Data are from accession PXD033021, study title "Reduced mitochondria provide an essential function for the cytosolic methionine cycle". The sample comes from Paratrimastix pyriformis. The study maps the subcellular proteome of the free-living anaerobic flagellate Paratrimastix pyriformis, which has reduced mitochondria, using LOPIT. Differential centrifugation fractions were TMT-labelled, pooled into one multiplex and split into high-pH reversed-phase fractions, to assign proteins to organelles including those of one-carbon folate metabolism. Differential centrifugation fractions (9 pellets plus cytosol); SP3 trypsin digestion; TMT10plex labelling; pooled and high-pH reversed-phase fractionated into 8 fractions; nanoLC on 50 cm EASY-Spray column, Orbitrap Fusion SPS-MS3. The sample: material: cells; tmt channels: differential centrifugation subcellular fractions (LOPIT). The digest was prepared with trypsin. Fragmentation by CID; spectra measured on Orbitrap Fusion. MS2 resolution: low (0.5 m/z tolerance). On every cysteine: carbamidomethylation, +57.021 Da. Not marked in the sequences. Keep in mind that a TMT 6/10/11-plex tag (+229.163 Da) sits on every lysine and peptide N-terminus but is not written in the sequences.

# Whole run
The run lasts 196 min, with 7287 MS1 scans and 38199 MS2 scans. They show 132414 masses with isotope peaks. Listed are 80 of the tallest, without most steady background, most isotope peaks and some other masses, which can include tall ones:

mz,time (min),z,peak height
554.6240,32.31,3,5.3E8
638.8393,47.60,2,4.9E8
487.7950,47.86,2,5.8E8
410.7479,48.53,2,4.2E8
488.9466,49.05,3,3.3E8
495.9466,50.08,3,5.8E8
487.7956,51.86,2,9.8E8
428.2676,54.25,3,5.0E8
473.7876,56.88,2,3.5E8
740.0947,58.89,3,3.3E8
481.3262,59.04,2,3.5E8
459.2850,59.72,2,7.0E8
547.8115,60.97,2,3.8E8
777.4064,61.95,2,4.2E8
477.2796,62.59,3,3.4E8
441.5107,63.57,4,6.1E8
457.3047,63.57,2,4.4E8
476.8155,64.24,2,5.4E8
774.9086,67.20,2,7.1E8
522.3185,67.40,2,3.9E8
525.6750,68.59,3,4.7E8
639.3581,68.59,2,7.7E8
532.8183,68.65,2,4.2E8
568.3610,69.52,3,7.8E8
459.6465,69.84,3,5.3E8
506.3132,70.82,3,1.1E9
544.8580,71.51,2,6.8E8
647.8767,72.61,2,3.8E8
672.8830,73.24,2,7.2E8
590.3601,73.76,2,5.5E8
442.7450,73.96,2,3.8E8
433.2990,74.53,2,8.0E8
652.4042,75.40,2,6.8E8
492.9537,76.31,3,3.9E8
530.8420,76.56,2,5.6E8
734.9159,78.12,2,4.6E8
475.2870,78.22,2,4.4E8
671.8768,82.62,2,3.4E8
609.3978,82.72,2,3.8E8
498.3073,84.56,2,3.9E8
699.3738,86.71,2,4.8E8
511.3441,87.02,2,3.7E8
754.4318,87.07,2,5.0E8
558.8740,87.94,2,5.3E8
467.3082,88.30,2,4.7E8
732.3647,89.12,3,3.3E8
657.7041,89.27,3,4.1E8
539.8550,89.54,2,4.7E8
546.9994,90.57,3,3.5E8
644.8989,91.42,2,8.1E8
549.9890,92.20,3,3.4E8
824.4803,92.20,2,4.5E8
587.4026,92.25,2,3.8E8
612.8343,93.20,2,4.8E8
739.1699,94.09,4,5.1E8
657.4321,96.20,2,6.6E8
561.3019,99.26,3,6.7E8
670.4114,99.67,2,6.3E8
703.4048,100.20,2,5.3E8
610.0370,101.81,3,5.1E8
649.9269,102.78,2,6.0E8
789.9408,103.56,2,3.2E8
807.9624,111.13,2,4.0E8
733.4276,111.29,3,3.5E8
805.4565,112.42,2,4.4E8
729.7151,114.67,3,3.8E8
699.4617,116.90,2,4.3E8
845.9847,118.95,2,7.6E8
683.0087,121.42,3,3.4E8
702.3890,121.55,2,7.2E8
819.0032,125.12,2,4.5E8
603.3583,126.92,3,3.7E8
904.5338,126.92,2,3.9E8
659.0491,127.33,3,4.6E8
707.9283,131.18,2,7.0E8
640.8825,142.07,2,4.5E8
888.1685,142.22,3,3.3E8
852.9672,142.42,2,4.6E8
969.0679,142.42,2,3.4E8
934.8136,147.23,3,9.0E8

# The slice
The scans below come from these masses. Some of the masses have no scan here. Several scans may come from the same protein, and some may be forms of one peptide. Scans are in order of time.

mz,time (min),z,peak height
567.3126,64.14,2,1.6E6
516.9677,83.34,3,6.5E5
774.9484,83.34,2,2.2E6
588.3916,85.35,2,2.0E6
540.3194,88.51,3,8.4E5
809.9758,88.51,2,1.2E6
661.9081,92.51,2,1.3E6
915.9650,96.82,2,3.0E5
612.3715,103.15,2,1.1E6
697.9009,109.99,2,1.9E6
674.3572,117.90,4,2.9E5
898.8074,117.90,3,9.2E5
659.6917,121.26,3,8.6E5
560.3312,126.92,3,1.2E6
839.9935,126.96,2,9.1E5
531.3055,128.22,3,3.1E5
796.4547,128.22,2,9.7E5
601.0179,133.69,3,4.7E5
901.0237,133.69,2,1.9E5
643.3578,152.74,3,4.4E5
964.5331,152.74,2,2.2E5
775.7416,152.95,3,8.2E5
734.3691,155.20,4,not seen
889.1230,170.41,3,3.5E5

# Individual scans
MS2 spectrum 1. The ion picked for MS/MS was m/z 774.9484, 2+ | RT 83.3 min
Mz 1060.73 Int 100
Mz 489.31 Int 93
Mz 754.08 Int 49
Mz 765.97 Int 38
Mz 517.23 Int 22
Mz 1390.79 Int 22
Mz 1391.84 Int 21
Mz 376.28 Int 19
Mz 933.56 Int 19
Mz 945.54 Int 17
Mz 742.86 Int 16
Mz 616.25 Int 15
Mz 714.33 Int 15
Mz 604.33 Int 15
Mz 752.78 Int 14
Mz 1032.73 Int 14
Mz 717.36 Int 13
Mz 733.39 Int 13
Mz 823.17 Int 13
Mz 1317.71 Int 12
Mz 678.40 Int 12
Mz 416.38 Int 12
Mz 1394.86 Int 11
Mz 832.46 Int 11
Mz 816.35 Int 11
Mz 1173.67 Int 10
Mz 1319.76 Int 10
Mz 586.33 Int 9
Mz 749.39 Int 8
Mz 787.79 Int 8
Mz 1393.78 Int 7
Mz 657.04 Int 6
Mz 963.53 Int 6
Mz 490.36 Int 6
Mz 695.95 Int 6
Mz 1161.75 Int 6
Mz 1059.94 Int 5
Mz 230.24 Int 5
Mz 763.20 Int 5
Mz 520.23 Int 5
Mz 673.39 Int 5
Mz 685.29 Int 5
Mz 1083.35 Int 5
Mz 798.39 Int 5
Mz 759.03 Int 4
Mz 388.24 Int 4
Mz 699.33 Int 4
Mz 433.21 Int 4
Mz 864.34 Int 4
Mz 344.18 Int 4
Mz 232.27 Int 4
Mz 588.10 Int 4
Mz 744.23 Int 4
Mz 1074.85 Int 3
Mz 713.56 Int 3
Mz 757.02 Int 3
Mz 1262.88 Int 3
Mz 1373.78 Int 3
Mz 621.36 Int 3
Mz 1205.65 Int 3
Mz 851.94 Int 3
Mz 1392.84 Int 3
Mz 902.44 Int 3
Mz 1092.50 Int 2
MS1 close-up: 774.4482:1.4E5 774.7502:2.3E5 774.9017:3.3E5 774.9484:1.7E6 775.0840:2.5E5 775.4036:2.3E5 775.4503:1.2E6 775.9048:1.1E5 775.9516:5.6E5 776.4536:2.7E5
ID: GTEVTVEDIK
Confidence: confident
Assignments: 376.28 is y1, 388.24 is b2, 489.31 is y2, 490.36 is y2 isotope, 517.23 is b3, 586.33 is y3-H2O, 604.33 is y3, 616.25 is b4, 699.33 is b5-H2O, 717.36 is b5, 733.39 is y4, 765.97 is prec-H2O++, 798.39 is b6-H2O, 816.35 is b6, 832.46 is y5, 933.56 is y6, 945.54 is b7, 1032.73 is y7, 1161.75 is y8, 1173.67 is b9

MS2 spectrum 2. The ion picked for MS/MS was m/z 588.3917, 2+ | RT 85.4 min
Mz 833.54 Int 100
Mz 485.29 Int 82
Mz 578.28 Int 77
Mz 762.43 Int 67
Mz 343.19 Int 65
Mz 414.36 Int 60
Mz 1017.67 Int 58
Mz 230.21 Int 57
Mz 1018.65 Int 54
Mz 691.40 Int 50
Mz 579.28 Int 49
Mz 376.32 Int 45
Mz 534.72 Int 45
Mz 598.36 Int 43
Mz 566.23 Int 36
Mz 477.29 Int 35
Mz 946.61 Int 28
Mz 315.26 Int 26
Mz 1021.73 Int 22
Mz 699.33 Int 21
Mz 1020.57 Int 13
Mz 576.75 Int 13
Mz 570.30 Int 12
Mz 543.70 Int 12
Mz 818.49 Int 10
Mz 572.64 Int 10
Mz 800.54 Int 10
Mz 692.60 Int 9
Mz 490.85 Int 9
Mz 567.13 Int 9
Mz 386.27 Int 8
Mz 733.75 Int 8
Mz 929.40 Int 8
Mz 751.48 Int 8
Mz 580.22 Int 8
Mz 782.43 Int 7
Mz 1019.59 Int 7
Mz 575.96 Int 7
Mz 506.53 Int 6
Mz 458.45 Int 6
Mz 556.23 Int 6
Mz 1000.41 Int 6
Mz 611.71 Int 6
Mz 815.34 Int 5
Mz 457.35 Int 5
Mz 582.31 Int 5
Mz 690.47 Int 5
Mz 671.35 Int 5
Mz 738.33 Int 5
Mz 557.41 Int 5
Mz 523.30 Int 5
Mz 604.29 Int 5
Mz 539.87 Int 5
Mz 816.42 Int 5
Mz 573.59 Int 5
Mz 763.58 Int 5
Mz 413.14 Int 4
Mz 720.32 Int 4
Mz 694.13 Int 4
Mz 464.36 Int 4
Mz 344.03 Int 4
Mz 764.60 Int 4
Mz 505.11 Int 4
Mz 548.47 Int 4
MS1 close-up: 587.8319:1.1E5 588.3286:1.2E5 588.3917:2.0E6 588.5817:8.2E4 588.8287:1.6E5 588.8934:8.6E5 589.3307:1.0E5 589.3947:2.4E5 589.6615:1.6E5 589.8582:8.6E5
ID: LAALTTK
Confidence: confident
Assignments: 315.26 is a1, 343.19 is b1, 376.32 is y1, 386.27 is a2, 414.36 is b2, 457.35 is a3, 477.29 is y2, 485.29 is b3, 578.28 is y3, 598.36 is b4, 691.40 is y4, 699.33 is b5, 762.43 is y5, 763.58 is y5 isotope, 782.43 is b6-H2O, 800.54 is b6, 833.54 is y6

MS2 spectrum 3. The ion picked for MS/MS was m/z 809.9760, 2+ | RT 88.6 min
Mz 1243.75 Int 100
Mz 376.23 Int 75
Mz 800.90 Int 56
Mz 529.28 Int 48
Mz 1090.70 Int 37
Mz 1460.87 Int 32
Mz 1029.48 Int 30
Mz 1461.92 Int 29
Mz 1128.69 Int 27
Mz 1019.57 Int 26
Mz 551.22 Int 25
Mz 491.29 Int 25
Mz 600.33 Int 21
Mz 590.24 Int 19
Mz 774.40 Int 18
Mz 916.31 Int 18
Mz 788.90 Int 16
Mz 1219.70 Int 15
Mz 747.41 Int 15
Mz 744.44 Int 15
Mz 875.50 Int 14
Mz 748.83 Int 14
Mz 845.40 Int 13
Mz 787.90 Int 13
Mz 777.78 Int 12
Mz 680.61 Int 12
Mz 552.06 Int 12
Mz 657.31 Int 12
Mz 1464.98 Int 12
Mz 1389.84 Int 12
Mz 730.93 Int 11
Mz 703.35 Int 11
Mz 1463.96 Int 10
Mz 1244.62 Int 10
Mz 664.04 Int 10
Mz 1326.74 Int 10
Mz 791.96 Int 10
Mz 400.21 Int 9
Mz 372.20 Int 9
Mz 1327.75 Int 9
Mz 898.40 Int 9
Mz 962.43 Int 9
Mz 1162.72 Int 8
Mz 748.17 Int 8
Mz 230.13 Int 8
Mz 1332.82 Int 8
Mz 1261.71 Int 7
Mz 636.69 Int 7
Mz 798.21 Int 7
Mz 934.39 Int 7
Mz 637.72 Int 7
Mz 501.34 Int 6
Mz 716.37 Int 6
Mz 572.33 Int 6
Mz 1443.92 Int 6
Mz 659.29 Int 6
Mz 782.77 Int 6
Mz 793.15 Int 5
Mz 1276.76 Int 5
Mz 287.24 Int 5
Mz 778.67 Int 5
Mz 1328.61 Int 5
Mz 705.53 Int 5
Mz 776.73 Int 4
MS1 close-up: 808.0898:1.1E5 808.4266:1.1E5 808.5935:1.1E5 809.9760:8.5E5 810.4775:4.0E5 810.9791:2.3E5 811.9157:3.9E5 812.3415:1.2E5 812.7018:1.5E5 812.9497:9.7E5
ID: GLEAGSTALVDK
Confidence: confident
Assignments: 287.24 is b1, 372.20 is a2, 376.23 is y1, 400.21 is b2, 491.29 is y2, 501.34 is a3, 529.28 is b3, 590.24 is y3, 600.33 is b4, 657.31 is b5, 703.35 is y4, 716.37 is a6, 744.44 is b6, 774.40 is y5, 800.90 is prec-H2O++, 845.40 is b7, 875.50 is y6, 898.40 is b8-H2O, 916.31 is b8, 962.43 is y7, 1019.57 is y8, 1029.48 is b9, 1090.70 is y9, 1128.69 is b10, 1219.70 is y10, 1243.75 is b11, 1244.62 is b11 isotope, 1332.82 is y11

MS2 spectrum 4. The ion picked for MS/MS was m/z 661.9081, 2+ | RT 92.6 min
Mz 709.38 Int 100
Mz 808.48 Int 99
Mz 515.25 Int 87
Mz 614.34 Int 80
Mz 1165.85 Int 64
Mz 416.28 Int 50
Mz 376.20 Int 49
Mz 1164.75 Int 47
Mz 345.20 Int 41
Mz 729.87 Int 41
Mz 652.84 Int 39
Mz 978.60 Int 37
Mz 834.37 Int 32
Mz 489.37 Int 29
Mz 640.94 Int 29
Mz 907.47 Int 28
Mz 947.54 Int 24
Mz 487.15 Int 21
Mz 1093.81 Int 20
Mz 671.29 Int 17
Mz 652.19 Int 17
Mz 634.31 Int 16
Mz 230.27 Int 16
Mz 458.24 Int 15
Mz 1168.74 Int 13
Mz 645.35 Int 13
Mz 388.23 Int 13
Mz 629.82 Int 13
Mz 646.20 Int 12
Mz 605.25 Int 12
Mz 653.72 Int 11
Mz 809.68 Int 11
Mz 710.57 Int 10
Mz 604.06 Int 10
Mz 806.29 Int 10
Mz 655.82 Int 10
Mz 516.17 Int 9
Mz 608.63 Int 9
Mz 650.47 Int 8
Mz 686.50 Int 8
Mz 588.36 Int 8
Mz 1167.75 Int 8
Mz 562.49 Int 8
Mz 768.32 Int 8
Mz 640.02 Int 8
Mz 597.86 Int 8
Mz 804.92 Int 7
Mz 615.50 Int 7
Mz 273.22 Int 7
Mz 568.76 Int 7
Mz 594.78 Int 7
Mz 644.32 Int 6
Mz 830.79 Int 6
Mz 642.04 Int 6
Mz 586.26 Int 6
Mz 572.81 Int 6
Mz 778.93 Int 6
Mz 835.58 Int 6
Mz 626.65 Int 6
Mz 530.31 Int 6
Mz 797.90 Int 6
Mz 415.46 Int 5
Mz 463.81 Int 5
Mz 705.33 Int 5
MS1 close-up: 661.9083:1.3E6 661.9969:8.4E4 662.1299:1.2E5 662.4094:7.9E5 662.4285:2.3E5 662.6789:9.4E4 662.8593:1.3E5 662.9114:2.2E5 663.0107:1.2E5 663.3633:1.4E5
ID: DAVVGYLK
Confidence: confident
Assignments: 345.20 is b1, 376.20 is y1, 388.23 is a2, 416.28 is b2, 487.15 is a3, 489.37 is y2, 515.25 is b3, 516.17 is b3 isotope, 586.26 is a4, 614.34 is b4, 615.50 is b4 isotope, 634.31 is y3-H2O, 652.84 is prec-H2O++, 671.29 is b5, 709.38 is y4, 710.57 is y4 isotope, 808.48 is y5, 834.37 is b6, 907.47 is y6, 947.54 is b7, 978.60 is y7

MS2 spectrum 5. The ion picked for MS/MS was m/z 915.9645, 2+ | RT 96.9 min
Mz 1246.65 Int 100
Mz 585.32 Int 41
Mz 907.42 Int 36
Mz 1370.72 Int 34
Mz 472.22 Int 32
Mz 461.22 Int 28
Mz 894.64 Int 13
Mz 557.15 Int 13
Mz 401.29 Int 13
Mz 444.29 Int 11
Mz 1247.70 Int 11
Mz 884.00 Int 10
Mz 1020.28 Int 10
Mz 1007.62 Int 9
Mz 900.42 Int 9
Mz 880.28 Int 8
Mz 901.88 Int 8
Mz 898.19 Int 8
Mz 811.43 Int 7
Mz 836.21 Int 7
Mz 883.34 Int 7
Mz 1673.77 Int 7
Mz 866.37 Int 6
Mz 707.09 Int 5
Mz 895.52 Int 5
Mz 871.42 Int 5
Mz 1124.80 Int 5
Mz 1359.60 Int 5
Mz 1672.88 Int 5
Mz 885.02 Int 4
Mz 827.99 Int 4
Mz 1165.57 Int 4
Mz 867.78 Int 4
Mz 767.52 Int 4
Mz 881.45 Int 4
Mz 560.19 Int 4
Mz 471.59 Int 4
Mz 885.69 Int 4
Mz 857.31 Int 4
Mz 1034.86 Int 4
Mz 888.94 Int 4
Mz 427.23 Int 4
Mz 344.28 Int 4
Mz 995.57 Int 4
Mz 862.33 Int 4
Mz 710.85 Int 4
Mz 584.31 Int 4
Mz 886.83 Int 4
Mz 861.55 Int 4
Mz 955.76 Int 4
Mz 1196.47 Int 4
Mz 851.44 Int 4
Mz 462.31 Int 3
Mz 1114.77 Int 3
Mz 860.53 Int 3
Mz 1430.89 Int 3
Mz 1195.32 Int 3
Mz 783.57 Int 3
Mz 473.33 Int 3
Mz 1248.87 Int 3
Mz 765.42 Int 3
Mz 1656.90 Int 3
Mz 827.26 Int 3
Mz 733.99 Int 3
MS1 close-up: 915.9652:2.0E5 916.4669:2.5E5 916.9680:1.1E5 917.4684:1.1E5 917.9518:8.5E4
ID: NGAIPELAEMDGQTR
Confidence: confident
Assignments: 344.28 is b1, 401.29 is b2, 444.29 is a3, 461.22 is y4, 462.31 is y4 isotope, 472.22 is b3, 473.33 is b3 isotope, 557.15 is a4, 585.32 is b4, 783.57 is a6, 811.43 is b6, 836.21 is y7, 995.57 is b8, 1020.28 is y9, 1246.65 is y11, 1247.70 is y11 isotope, 1359.60 is y12, 1370.72 is b11, 1656.90 is b14

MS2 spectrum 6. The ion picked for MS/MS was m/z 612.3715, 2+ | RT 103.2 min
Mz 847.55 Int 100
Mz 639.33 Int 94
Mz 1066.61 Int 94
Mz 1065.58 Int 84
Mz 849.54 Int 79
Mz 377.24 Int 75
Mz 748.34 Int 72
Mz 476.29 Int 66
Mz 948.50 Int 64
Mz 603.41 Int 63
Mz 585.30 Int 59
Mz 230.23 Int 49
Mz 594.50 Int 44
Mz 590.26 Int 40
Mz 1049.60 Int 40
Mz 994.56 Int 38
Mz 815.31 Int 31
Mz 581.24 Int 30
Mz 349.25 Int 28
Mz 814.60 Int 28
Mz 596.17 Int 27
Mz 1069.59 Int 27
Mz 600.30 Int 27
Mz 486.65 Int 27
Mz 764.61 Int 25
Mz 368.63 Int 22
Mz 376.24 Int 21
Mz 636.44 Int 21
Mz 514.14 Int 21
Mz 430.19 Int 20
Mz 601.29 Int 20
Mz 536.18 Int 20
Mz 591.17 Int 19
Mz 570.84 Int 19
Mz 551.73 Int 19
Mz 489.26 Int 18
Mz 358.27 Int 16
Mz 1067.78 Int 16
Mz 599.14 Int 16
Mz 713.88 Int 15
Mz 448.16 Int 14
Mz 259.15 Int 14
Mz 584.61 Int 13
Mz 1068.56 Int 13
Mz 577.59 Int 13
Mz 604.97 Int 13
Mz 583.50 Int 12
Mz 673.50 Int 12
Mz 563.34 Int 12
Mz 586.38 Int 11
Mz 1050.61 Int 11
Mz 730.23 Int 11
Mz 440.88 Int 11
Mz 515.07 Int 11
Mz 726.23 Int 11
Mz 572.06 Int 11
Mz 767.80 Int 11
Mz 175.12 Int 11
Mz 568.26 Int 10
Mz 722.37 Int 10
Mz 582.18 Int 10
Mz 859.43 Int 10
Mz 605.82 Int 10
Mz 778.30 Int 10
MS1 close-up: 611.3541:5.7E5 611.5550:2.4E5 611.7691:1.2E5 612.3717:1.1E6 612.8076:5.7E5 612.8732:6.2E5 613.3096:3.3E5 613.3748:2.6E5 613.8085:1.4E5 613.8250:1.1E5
ID: FVYPIVTR
Confidence: confident
Assignments: 175.12 is y1, 259.15 is y2-NH3, 349.25 is a1, 358.27 is y3-NH3, 377.24 is b1, 448.16 is a2, 476.29 is b2, 585.30 is y5, 586.38 is y5 isotope, 603.41 is prec-H2O++, 639.33 is b3, 748.34 is y6, 847.55 is y7, 849.54 is b5, 948.50 is b6, 1049.60 is b7, 1050.61 is b7 isotope

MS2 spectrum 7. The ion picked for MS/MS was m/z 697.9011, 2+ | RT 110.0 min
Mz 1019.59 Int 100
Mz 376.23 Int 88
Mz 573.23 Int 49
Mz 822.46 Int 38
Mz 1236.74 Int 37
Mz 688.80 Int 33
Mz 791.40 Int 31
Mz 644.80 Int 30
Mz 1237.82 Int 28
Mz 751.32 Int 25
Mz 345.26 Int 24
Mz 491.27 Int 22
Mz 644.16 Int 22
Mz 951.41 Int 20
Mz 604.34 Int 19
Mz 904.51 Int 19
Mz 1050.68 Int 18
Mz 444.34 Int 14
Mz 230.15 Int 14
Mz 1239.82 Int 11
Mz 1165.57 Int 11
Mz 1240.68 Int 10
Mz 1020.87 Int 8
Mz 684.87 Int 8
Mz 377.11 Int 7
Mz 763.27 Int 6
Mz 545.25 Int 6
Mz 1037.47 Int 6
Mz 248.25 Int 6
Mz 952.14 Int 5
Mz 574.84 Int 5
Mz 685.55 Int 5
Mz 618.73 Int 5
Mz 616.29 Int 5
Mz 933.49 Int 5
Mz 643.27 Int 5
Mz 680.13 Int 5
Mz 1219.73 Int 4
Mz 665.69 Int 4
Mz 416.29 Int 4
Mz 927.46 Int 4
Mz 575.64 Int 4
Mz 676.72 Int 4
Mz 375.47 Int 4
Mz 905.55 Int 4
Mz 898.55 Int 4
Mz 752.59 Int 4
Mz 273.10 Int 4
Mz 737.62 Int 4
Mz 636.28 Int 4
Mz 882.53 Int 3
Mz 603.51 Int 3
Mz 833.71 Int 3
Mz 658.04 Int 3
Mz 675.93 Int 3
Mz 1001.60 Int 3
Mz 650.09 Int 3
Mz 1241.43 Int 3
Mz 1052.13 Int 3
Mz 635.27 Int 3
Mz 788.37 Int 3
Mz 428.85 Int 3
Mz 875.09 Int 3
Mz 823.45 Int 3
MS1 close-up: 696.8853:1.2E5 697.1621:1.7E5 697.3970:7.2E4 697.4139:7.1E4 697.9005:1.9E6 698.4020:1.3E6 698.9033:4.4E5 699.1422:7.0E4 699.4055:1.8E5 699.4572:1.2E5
ID: DVEAFLDK
Confidence: confident
Assignments: 345.26 is b1, 376.23 is y1, 377.11 is y1 isotope, 416.29 is a2, 444.34 is b2, 491.27 is y2, 545.25 is a3, 573.23 is b3, 604.34 is y3, 616.29 is a4, 644.16 is b4, 688.80 is prec-H2O++, 751.32 is y4, 791.40 is b5, 822.46 is y5, 823.45 is y5 isotope, 904.51 is b6, 905.55 is b6 isotope, 933.49 is y6-H2O, 951.41 is y6, 1001.60 is b7-H2O, 1019.59 is b7, 1050.68 is y7

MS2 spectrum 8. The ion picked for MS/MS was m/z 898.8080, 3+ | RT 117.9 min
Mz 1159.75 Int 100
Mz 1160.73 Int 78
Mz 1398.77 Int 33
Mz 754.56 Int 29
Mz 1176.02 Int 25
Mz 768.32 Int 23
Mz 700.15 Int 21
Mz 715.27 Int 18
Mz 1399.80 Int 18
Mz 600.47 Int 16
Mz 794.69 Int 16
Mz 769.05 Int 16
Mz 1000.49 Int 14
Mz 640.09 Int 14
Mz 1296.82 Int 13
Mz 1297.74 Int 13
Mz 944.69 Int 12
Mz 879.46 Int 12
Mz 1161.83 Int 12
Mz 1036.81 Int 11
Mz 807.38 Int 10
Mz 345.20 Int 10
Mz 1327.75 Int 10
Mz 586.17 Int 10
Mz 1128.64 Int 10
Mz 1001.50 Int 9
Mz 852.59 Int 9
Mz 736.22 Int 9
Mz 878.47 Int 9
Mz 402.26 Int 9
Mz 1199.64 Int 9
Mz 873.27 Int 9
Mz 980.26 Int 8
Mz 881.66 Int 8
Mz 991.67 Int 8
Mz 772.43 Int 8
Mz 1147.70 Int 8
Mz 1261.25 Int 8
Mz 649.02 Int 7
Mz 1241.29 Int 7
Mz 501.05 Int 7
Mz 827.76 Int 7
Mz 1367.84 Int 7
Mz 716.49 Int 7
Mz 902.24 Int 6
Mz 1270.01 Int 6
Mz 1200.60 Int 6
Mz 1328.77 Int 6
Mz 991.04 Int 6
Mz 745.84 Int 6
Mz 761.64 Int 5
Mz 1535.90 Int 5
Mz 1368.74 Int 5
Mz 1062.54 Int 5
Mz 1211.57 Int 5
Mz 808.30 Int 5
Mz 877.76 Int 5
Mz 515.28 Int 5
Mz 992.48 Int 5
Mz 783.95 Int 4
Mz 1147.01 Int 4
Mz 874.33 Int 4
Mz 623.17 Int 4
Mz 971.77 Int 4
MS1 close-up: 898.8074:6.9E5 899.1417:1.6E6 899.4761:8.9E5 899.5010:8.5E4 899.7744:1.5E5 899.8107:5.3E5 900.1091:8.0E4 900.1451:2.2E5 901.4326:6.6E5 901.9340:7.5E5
ID: GDLAEGEVQAQAHPALAAIYDAVR
Confidence: confident
Assignments: 345.20 is y3, 402.26 is b2, 515.28 is b3, 586.17 is b4, 600.47 is b10++, 623.17 is y5, 640.09 is y12-H2O++, 649.02 is y12++, 700.15 is b12++, 715.27 is b5, 736.22 is y6, 754.56 is b6-H2O, 768.32 is b13++, 772.43 is b6, 783.95 is y15++, 807.38 is y7, 808.30 is y7 isotope, 852.59 is b15++, 878.47 is y8, 944.69 is b17++, 980.26 is b18++, 991.67 is y9, 992.48 is y9 isotope, 1000.49 is b8, 1001.50 is b8 isotope, 1036.81 is b19++, 1062.54 is y10, 1128.64 is b9, 1147.01 is y22++, 1159.75 is y11, 1160.73 is y11 isotope, 1176.02 is b21++, 1199.64 is b10, 1200.60 is b10 isotope, 1296.82 is y12, 1297.74 is y12 isotope, 1327.75 is b11, 1328.77 is b11 isotope, 1367.84 is y13, 1368.74 is y13 isotope, 1398.77 is b12, 1399.80 is b12 isotope, 1535.90 is b13

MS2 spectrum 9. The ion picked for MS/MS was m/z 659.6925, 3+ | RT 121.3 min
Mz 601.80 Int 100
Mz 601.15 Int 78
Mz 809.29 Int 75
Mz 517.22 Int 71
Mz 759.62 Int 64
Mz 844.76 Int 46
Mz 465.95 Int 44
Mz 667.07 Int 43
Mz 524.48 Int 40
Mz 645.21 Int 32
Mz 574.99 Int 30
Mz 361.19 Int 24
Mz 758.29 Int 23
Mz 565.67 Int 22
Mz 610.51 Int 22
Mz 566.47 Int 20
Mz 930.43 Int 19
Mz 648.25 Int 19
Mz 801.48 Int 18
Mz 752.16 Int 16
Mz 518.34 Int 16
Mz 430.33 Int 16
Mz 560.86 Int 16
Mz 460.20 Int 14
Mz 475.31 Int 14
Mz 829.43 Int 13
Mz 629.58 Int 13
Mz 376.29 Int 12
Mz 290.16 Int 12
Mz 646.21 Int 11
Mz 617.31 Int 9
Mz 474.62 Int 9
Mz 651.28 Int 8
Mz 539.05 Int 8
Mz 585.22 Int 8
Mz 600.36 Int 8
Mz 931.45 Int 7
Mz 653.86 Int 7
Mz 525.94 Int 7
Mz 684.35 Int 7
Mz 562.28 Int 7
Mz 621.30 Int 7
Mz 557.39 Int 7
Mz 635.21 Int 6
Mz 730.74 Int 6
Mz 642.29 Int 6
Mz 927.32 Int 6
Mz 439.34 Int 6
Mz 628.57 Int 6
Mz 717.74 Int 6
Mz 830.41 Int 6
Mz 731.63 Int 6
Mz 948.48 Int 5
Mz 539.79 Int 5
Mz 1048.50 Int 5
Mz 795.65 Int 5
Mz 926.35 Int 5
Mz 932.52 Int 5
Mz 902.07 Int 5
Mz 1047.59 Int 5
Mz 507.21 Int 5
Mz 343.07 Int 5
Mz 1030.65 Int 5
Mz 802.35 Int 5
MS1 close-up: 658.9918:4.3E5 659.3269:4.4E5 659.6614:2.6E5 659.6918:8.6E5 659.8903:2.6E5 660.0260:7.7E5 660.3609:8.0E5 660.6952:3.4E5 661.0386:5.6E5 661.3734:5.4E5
ID: AEAFGATAVTALQGVADR
Confidence: confident
Assignments: 290.16 is y2, 343.07 is y3-H2O, 361.19 is y3, 430.33 is b2, 460.20 is y4, 465.95 is y9++, 517.22 is y5, 518.34 is y5 isotope, 524.48 is b9++, 565.67 is b10-H2O++, 574.99 is b10++, 601.15 is y12++, 610.51 is b11++, 645.21 is y6, 646.21 is y6 isotope, 648.25 is b4, 667.07 is b12++, 758.29 is y7, 759.62 is b14++, 809.29 is b15++, 829.43 is y8, 830.41 is y8 isotope, 844.76 is b16++, 902.07 is b17++, 930.43 is y9 or b8-H2O, 948.48 is b8, 1047.59 is b9

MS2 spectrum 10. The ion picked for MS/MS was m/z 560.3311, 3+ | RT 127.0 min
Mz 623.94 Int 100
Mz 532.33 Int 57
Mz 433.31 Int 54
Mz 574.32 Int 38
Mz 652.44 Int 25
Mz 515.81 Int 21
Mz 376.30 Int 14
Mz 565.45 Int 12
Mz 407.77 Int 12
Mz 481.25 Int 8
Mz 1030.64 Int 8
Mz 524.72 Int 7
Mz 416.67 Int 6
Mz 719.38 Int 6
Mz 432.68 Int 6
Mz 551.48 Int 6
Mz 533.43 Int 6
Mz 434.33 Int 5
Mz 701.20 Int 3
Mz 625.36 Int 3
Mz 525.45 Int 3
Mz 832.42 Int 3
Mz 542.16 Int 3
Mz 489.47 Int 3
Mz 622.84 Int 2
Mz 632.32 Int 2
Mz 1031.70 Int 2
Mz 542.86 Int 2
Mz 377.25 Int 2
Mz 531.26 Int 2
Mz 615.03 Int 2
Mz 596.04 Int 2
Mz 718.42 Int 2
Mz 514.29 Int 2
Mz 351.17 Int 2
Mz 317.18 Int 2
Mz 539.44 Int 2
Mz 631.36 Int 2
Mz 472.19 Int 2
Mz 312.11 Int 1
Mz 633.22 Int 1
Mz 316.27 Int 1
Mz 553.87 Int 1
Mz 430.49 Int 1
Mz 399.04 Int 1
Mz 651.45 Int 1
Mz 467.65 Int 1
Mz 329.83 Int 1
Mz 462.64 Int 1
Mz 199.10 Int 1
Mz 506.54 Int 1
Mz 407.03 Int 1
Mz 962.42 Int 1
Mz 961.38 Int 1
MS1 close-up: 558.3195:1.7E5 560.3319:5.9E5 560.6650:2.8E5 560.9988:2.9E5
ID: SPFASLESVVGK
Confidence: confident
Assignments: 376.30 is y1, 377.25 is y1 isotope, 407.77 is b6-H2O++, 416.67 is b6++, 433.31 is y2, 434.33 is y2 isotope, 481.25 is b7++ or y7++, 532.33 is y3, 533.43 is y3 isotope, 565.45 is b9-H2O++, 574.32 is b9++, 623.94 is b10++, 632.32 is b4, 652.44 is b11++, 719.38 is b5, 832.42 is b6, 1030.64 is y8-NH3 or b8-H2O

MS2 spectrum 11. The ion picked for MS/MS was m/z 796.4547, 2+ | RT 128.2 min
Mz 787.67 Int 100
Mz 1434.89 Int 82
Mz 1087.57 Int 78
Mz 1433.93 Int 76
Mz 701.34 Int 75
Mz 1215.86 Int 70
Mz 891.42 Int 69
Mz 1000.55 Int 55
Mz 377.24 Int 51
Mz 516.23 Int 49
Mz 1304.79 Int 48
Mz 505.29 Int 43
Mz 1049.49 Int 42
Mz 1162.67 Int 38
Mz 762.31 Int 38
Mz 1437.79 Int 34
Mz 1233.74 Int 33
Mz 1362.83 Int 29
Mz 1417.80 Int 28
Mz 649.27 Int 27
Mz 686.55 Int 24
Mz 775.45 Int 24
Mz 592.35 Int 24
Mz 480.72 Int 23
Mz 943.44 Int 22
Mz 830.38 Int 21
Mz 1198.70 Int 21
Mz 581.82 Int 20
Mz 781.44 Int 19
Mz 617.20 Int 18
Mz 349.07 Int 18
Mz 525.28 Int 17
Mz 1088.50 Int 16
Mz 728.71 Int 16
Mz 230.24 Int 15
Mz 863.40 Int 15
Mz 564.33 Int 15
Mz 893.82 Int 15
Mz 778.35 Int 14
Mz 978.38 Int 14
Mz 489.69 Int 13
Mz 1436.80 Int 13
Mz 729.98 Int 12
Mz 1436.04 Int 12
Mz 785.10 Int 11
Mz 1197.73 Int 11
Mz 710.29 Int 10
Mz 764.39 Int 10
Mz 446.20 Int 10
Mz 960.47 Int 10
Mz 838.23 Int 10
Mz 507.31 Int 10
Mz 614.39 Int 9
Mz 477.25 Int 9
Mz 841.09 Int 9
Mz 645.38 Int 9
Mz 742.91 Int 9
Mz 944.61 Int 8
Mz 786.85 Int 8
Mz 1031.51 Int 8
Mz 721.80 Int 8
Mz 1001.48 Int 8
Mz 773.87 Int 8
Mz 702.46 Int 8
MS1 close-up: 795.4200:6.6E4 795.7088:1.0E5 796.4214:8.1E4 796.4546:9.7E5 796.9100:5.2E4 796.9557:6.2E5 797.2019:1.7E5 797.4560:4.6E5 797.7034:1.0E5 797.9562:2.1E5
ID: FQSGLESALAAIR
Confidence: confident
Assignments: 377.24 is b1, 477.25 is a2, 505.29 is b2, 525.28 is y5-H2O, 564.33 is a3, 592.35 is b3, 614.39 is y6, 649.27 is b4, 701.34 is y7, 702.46 is y7 isotope, 762.31 is b5, 787.67 is prec-H2O++, 830.38 is y8, 891.42 is b6, 943.44 is y9, 944.61 is y9 isotope, 960.47 is b7-H2O, 978.38 is b7, 1000.55 is y10, 1001.48 is y10 isotope, 1031.51 is b8-H2O, 1049.49 is b8, 1087.57 is y11, 1088.50 is y11 isotope, 1162.67 is b9, 1215.86 is y12, 1233.74 is b10, 1304.79 is b11, 1417.80 is b12

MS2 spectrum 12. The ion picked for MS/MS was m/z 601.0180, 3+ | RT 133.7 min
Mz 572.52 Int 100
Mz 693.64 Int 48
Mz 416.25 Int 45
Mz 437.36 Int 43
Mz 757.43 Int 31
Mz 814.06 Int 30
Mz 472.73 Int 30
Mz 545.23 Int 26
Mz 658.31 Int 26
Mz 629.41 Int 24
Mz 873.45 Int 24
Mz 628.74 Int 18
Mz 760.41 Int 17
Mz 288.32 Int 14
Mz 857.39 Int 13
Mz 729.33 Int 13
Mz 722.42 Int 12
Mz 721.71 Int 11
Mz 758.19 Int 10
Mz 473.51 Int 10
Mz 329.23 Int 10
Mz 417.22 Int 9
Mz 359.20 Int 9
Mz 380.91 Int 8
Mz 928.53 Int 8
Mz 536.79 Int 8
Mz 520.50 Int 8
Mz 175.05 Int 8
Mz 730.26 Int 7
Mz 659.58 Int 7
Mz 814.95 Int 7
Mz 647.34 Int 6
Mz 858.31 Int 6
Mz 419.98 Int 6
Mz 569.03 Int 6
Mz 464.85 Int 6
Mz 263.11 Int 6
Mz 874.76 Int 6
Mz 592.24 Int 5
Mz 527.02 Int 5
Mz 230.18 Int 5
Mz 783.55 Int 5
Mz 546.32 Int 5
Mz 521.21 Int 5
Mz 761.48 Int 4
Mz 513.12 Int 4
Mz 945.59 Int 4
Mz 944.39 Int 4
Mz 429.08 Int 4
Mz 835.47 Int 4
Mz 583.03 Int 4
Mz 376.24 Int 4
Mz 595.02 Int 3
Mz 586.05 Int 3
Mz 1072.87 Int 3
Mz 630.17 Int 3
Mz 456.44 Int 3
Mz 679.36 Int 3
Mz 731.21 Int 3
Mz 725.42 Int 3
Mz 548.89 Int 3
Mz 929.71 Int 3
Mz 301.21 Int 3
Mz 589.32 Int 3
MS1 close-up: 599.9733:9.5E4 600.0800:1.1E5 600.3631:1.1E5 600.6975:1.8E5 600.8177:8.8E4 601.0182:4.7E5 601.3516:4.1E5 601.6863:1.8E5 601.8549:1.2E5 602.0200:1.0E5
ID: TTGSALLAQALEGAIR
Confidence: confident
Assignments: 175.05 is y1, 359.20 is y3, 380.91 is b6++, 416.25 is y4, 417.22 is y4 isotope, 437.36 is b7++, 464.85 is y9++, 472.73 is b8++, 521.21 is y10++, 536.79 is b9++, 545.23 is y5, 546.32 is y5 isotope, 572.52 is b10++, 628.74 is b11++, 647.34 is b5, 658.31 is y6, 693.64 is b12++, 721.71 is b13++, 729.33 is y7, 730.26 is y7 isotope, 757.43 is b14++, 760.41 is b6, 761.48 is b6 isotope, 814.06 is b15++, 857.39 is y8, 858.31 is y8 isotope, 873.45 is b7, 928.53 is y9, 929.71 is y9 isotope

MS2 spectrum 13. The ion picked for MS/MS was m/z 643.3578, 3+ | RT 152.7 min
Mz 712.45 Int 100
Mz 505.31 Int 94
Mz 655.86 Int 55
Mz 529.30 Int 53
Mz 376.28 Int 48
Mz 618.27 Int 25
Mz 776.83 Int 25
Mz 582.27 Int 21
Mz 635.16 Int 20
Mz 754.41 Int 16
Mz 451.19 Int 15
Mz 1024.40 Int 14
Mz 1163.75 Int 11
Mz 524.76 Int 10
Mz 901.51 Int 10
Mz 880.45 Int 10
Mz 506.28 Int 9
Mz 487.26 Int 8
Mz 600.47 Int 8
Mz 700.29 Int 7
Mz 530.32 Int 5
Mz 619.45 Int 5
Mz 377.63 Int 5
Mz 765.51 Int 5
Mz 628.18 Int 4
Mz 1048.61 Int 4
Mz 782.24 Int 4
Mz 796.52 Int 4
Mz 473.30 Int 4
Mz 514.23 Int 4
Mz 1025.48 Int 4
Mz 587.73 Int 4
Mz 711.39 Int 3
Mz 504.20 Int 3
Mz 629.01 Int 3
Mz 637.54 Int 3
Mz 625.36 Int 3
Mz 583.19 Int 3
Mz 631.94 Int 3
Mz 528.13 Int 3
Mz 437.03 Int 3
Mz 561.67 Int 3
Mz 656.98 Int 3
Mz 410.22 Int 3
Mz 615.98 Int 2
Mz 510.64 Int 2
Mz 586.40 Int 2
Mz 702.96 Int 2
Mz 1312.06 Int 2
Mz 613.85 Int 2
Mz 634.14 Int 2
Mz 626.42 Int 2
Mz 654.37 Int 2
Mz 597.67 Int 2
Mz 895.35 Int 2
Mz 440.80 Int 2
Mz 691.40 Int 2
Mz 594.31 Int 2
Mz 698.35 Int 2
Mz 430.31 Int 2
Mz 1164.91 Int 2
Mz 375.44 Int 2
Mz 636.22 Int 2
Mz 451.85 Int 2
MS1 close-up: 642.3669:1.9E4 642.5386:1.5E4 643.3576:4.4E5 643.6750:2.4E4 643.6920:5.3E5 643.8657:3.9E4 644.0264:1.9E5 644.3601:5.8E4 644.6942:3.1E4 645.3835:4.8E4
ID: EAVPQFFDFLEK
Confidence: confident
Assignments: 376.28 is y1, 430.31 is b2, 440.80 is y5++, 451.19 is b6++, 487.26 is y2-H2O, 505.31 is y2, 506.28 is y2 isotope, 514.23 is y6++, 524.76 is b7++, 529.30 is b3, 530.32 is b3 isotope, 582.27 is b8++, 587.73 is y7++, 600.47 is y3-H2O, 618.27 is y3, 619.45 is y3 isotope, 655.86 is b9++, 700.29 is y9++, 712.45 is b10++, 754.41 is b5, 765.51 is y4, 880.45 is y5, 901.51 is b6, 1048.61 is b7, 1163.75 is b8, 1164.91 is b8 isotope

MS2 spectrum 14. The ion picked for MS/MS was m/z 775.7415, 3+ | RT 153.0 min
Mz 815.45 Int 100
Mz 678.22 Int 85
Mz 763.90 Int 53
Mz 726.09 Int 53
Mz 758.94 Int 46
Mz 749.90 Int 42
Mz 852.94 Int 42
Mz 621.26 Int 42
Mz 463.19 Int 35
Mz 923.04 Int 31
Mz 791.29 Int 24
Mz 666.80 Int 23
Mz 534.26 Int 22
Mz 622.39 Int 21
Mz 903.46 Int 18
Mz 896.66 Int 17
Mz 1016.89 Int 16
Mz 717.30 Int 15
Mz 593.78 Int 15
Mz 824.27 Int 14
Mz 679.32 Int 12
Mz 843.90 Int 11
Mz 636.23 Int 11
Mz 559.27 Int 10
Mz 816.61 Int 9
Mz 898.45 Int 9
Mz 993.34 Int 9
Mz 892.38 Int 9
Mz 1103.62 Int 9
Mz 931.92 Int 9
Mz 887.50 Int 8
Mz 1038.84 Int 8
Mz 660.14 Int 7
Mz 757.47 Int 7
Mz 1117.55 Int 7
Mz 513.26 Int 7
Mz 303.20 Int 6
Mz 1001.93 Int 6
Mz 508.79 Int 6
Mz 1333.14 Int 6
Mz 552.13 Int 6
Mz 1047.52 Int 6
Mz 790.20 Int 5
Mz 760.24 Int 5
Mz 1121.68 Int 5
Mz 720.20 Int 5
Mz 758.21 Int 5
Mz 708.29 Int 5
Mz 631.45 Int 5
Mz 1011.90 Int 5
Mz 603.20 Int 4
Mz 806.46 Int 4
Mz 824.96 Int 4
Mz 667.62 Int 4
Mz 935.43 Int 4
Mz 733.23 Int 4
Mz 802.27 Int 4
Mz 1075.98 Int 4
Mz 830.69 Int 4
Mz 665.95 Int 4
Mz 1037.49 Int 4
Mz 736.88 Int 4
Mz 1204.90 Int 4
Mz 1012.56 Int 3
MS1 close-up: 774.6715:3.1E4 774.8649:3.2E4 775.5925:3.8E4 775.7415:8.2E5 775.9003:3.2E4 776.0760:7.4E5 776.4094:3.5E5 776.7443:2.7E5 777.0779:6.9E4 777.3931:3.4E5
ID: FGDIAGLLTSGATTLGSACAGR
Confidence: confident
Assignments: 303.20 is y3, 463.19 is y4, 534.26 is y5, 559.27 is b9++, 603.20 is y6-H2O, 621.26 is y6, 622.39 is y6 isotope, 631.45 is b11++, 666.80 is b12++, 678.22 is y7, 679.32 is y7 isotope, 717.30 is b13++, 758.94 is b14-H2O++, 791.29 is y8, 815.45 is b15-H2O++, 843.90 is b16-H2O++, 852.94 is b16++, 887.50 is b17-H2O++, 892.38 is y9, 896.66 is b17++, 903.46 is b7, 923.04 is b18-H2O++, 931.92 is b18++, 993.34 is y10, 1075.98 is b21++, 1117.55 is b9

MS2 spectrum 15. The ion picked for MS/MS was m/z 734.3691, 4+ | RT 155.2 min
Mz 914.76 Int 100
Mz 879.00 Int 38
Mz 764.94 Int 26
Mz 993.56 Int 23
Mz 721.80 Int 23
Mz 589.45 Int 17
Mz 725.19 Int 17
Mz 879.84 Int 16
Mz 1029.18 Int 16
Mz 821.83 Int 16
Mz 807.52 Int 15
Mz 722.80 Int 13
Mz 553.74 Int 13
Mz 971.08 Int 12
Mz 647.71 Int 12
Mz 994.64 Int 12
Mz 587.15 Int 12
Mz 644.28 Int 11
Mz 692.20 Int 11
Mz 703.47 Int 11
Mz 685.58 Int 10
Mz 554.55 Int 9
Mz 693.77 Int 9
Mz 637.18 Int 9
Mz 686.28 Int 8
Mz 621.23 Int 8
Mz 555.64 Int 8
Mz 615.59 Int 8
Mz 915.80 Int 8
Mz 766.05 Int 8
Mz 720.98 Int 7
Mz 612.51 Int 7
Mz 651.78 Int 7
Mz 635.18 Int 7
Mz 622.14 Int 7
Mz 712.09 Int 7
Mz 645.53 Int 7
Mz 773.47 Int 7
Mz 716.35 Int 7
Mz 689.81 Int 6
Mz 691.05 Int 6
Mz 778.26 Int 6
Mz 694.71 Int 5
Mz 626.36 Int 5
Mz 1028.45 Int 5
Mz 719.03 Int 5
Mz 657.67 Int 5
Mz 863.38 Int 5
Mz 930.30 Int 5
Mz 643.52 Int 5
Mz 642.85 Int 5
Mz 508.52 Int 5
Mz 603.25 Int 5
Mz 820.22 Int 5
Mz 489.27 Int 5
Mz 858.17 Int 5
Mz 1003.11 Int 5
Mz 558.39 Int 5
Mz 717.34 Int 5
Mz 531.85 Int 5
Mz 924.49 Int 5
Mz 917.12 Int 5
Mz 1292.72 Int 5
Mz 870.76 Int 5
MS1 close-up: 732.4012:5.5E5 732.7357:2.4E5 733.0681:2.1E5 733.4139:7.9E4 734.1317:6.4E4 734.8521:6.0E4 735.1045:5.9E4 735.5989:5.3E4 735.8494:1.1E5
ID: FMLADADLADLSAFIEQQEHFHR with an M+1 precursor
Confidence: confident
Assignments: 589.45 is b9++, 621.23 is b3, 647.71 is y16+++, 686.28 is y17+++ or y10++, 692.20 is b4, 703.47 is b11++, 721.80 is y11++, 725.19 is y5, 764.94 is y12++, 807.52 is b5, 821.83 is y13++, 879.00 is y14++, 914.76 is y15++, 971.08 is y16++, 993.56 is b7, 994.64 is b7 isotope, 1028.45 is y17++, 1292.72 is b10

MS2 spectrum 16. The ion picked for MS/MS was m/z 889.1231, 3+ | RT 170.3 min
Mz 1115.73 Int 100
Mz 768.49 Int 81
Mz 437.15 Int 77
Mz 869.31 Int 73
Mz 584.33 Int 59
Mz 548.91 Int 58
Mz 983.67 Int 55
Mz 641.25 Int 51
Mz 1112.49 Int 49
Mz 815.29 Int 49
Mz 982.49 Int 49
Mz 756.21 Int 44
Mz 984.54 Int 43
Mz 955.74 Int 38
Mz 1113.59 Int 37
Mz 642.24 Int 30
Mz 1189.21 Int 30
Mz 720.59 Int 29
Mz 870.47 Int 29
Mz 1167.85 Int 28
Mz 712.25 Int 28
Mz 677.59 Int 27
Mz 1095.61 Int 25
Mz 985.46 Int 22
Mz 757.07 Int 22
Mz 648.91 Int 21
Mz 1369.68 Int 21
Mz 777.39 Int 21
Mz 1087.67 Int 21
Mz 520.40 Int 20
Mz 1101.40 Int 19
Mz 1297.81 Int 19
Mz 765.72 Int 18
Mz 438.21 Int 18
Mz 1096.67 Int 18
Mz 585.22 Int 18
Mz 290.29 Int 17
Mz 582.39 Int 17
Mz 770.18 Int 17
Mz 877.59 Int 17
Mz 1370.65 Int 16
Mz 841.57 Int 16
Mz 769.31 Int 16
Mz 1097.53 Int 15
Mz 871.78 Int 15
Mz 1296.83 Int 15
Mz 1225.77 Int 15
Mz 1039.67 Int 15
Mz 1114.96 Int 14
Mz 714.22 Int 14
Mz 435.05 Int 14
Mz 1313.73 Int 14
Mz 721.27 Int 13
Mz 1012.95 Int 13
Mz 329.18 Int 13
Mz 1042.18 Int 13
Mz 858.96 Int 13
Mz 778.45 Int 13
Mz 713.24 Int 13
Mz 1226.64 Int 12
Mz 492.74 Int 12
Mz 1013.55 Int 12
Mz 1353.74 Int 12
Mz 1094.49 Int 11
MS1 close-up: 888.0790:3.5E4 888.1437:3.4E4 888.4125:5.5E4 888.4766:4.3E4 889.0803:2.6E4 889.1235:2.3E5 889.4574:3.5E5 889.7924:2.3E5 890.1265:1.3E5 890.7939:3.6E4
ID: VGPVMGVLGGAEGSIQDLDGFFDR
Confidence: confident
Assignments: 290.29 is y2, 329.18 is b1, 437.15 is y3, 438.21 is y3 isotope, 492.74 is y8++, 548.91 is b10++, 582.39 is b4, 584.33 is y4, 585.22 is y4 isotope, 641.25 is y5, 648.91 is b12++, 677.59 is b13++, 721.27 is b14++, 756.21 is y6, 757.07 is y6 isotope, 768.49 is b15-H2O++, 777.39 is b15++, 841.57 is b16++, 869.31 is y7, 870.47 is y7 isotope, 955.74 is b18++, 982.49 is b8, 1012.95 is b19++, 1039.67 is b9, 1094.49 is y9-H2O, 1112.49 is y9, 1113.59 is y9 isotope, 1114.96 is b21++, 1225.77 is y10, 1226.64 is y10 isotope, 1296.83 is b12, 1353.74 is b13, 1369.68 is y12, 1370.65 is y12 isotope

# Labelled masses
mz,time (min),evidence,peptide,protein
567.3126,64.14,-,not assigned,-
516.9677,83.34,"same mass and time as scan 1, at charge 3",GTEVTVEDIK,Uncharacterized protein (A0ABQ8US66)
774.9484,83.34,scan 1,GTEVTVEDIK,Uncharacterized protein (A0ABQ8US66)
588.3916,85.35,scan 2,LAALTTK,Uncharacterized protein (A0ABQ8US66)
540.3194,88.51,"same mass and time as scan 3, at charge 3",GLEAGSTALVDK,Uncharacterized protein (A0ABQ8US66)
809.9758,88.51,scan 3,GLEAGSTALVDK,Uncharacterized protein (A0ABQ8US66)
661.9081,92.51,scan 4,DAVVGYLK,Uncharacterized protein (A0ABQ8US66)
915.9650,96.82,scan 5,NGAIPELAEMDGQTR,Uncharacterized protein (A0ABQ8US66)
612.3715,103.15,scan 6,FVYPIVTR,Uncharacterized protein (A0ABQ8US66)
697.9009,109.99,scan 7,DVEAFLDK,Uncharacterized protein (A0ABQ8US66)
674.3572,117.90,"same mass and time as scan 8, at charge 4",GDLAEGEVQAQAHPALAAIYDAVR,Uncharacterized protein (A0ABQ8US66)
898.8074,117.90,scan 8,GDLAEGEVQAQAHPALAAIYDAVR,Uncharacterized protein (A0ABQ8US66)
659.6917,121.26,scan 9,AEAFGATAVTALQGVADR,Uncharacterized protein (A0ABQ8US66)
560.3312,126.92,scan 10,SPFASLESVVGK,Uncharacterized protein (A0ABQ8US66)
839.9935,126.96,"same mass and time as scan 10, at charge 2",SPFASLESVVGK,Uncharacterized protein (A0ABQ8US66)
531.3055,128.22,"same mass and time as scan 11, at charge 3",FQSGLESALAAIR,Uncharacterized protein (A0ABQ8US66)
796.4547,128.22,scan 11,FQSGLESALAAIR,Uncharacterized protein (A0ABQ8US66)
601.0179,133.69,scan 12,TTGSALLAQALEGAIR,Uncharacterized protein (A0ABQ8US66)
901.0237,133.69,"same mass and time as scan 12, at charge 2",TTGSALLAQALEGAIR,Uncharacterized protein (A0ABQ8US66)
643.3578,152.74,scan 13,EAVPQFFDFLEK,Uncharacterized protein (A0ABQ8US66)
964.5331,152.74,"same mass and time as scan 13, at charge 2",EAVPQFFDFLEK,Uncharacterized protein (A0ABQ8US66)
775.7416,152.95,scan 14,FGDIAGLLTSGATTLGSACAGR,Uncharacterized protein (A0ABQ8US66)
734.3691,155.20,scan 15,FMLADADLADLSAFIEQQEHFHR with an M+1 precursor,Uncharacterized protein (A0ABQ8US66)
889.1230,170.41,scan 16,VGPVMGVLGGAEGSIQDLDGFFDR,Uncharacterized protein (A0ABQ8US66)

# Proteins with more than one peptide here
- Scans 1, 2, 3, 4, 5, 6, 7, 8, 9, 10, 11, 12, 13, 14, 15 and 16: 16 peptides of Uncharacterized protein (PAPYR_1802, A0ABQ8US66). These scans cover residues 656-665, 766-780, 904-927, 1038-1060, 1203-1214, 1253-1264, 1518-1541, 1850-1857, 2042-2057, 2100-2107, 2133-2139, 3048-3060, 3322-3329, 3911-3922, 3984-4005 and 4341-4358 of its 9875 residues.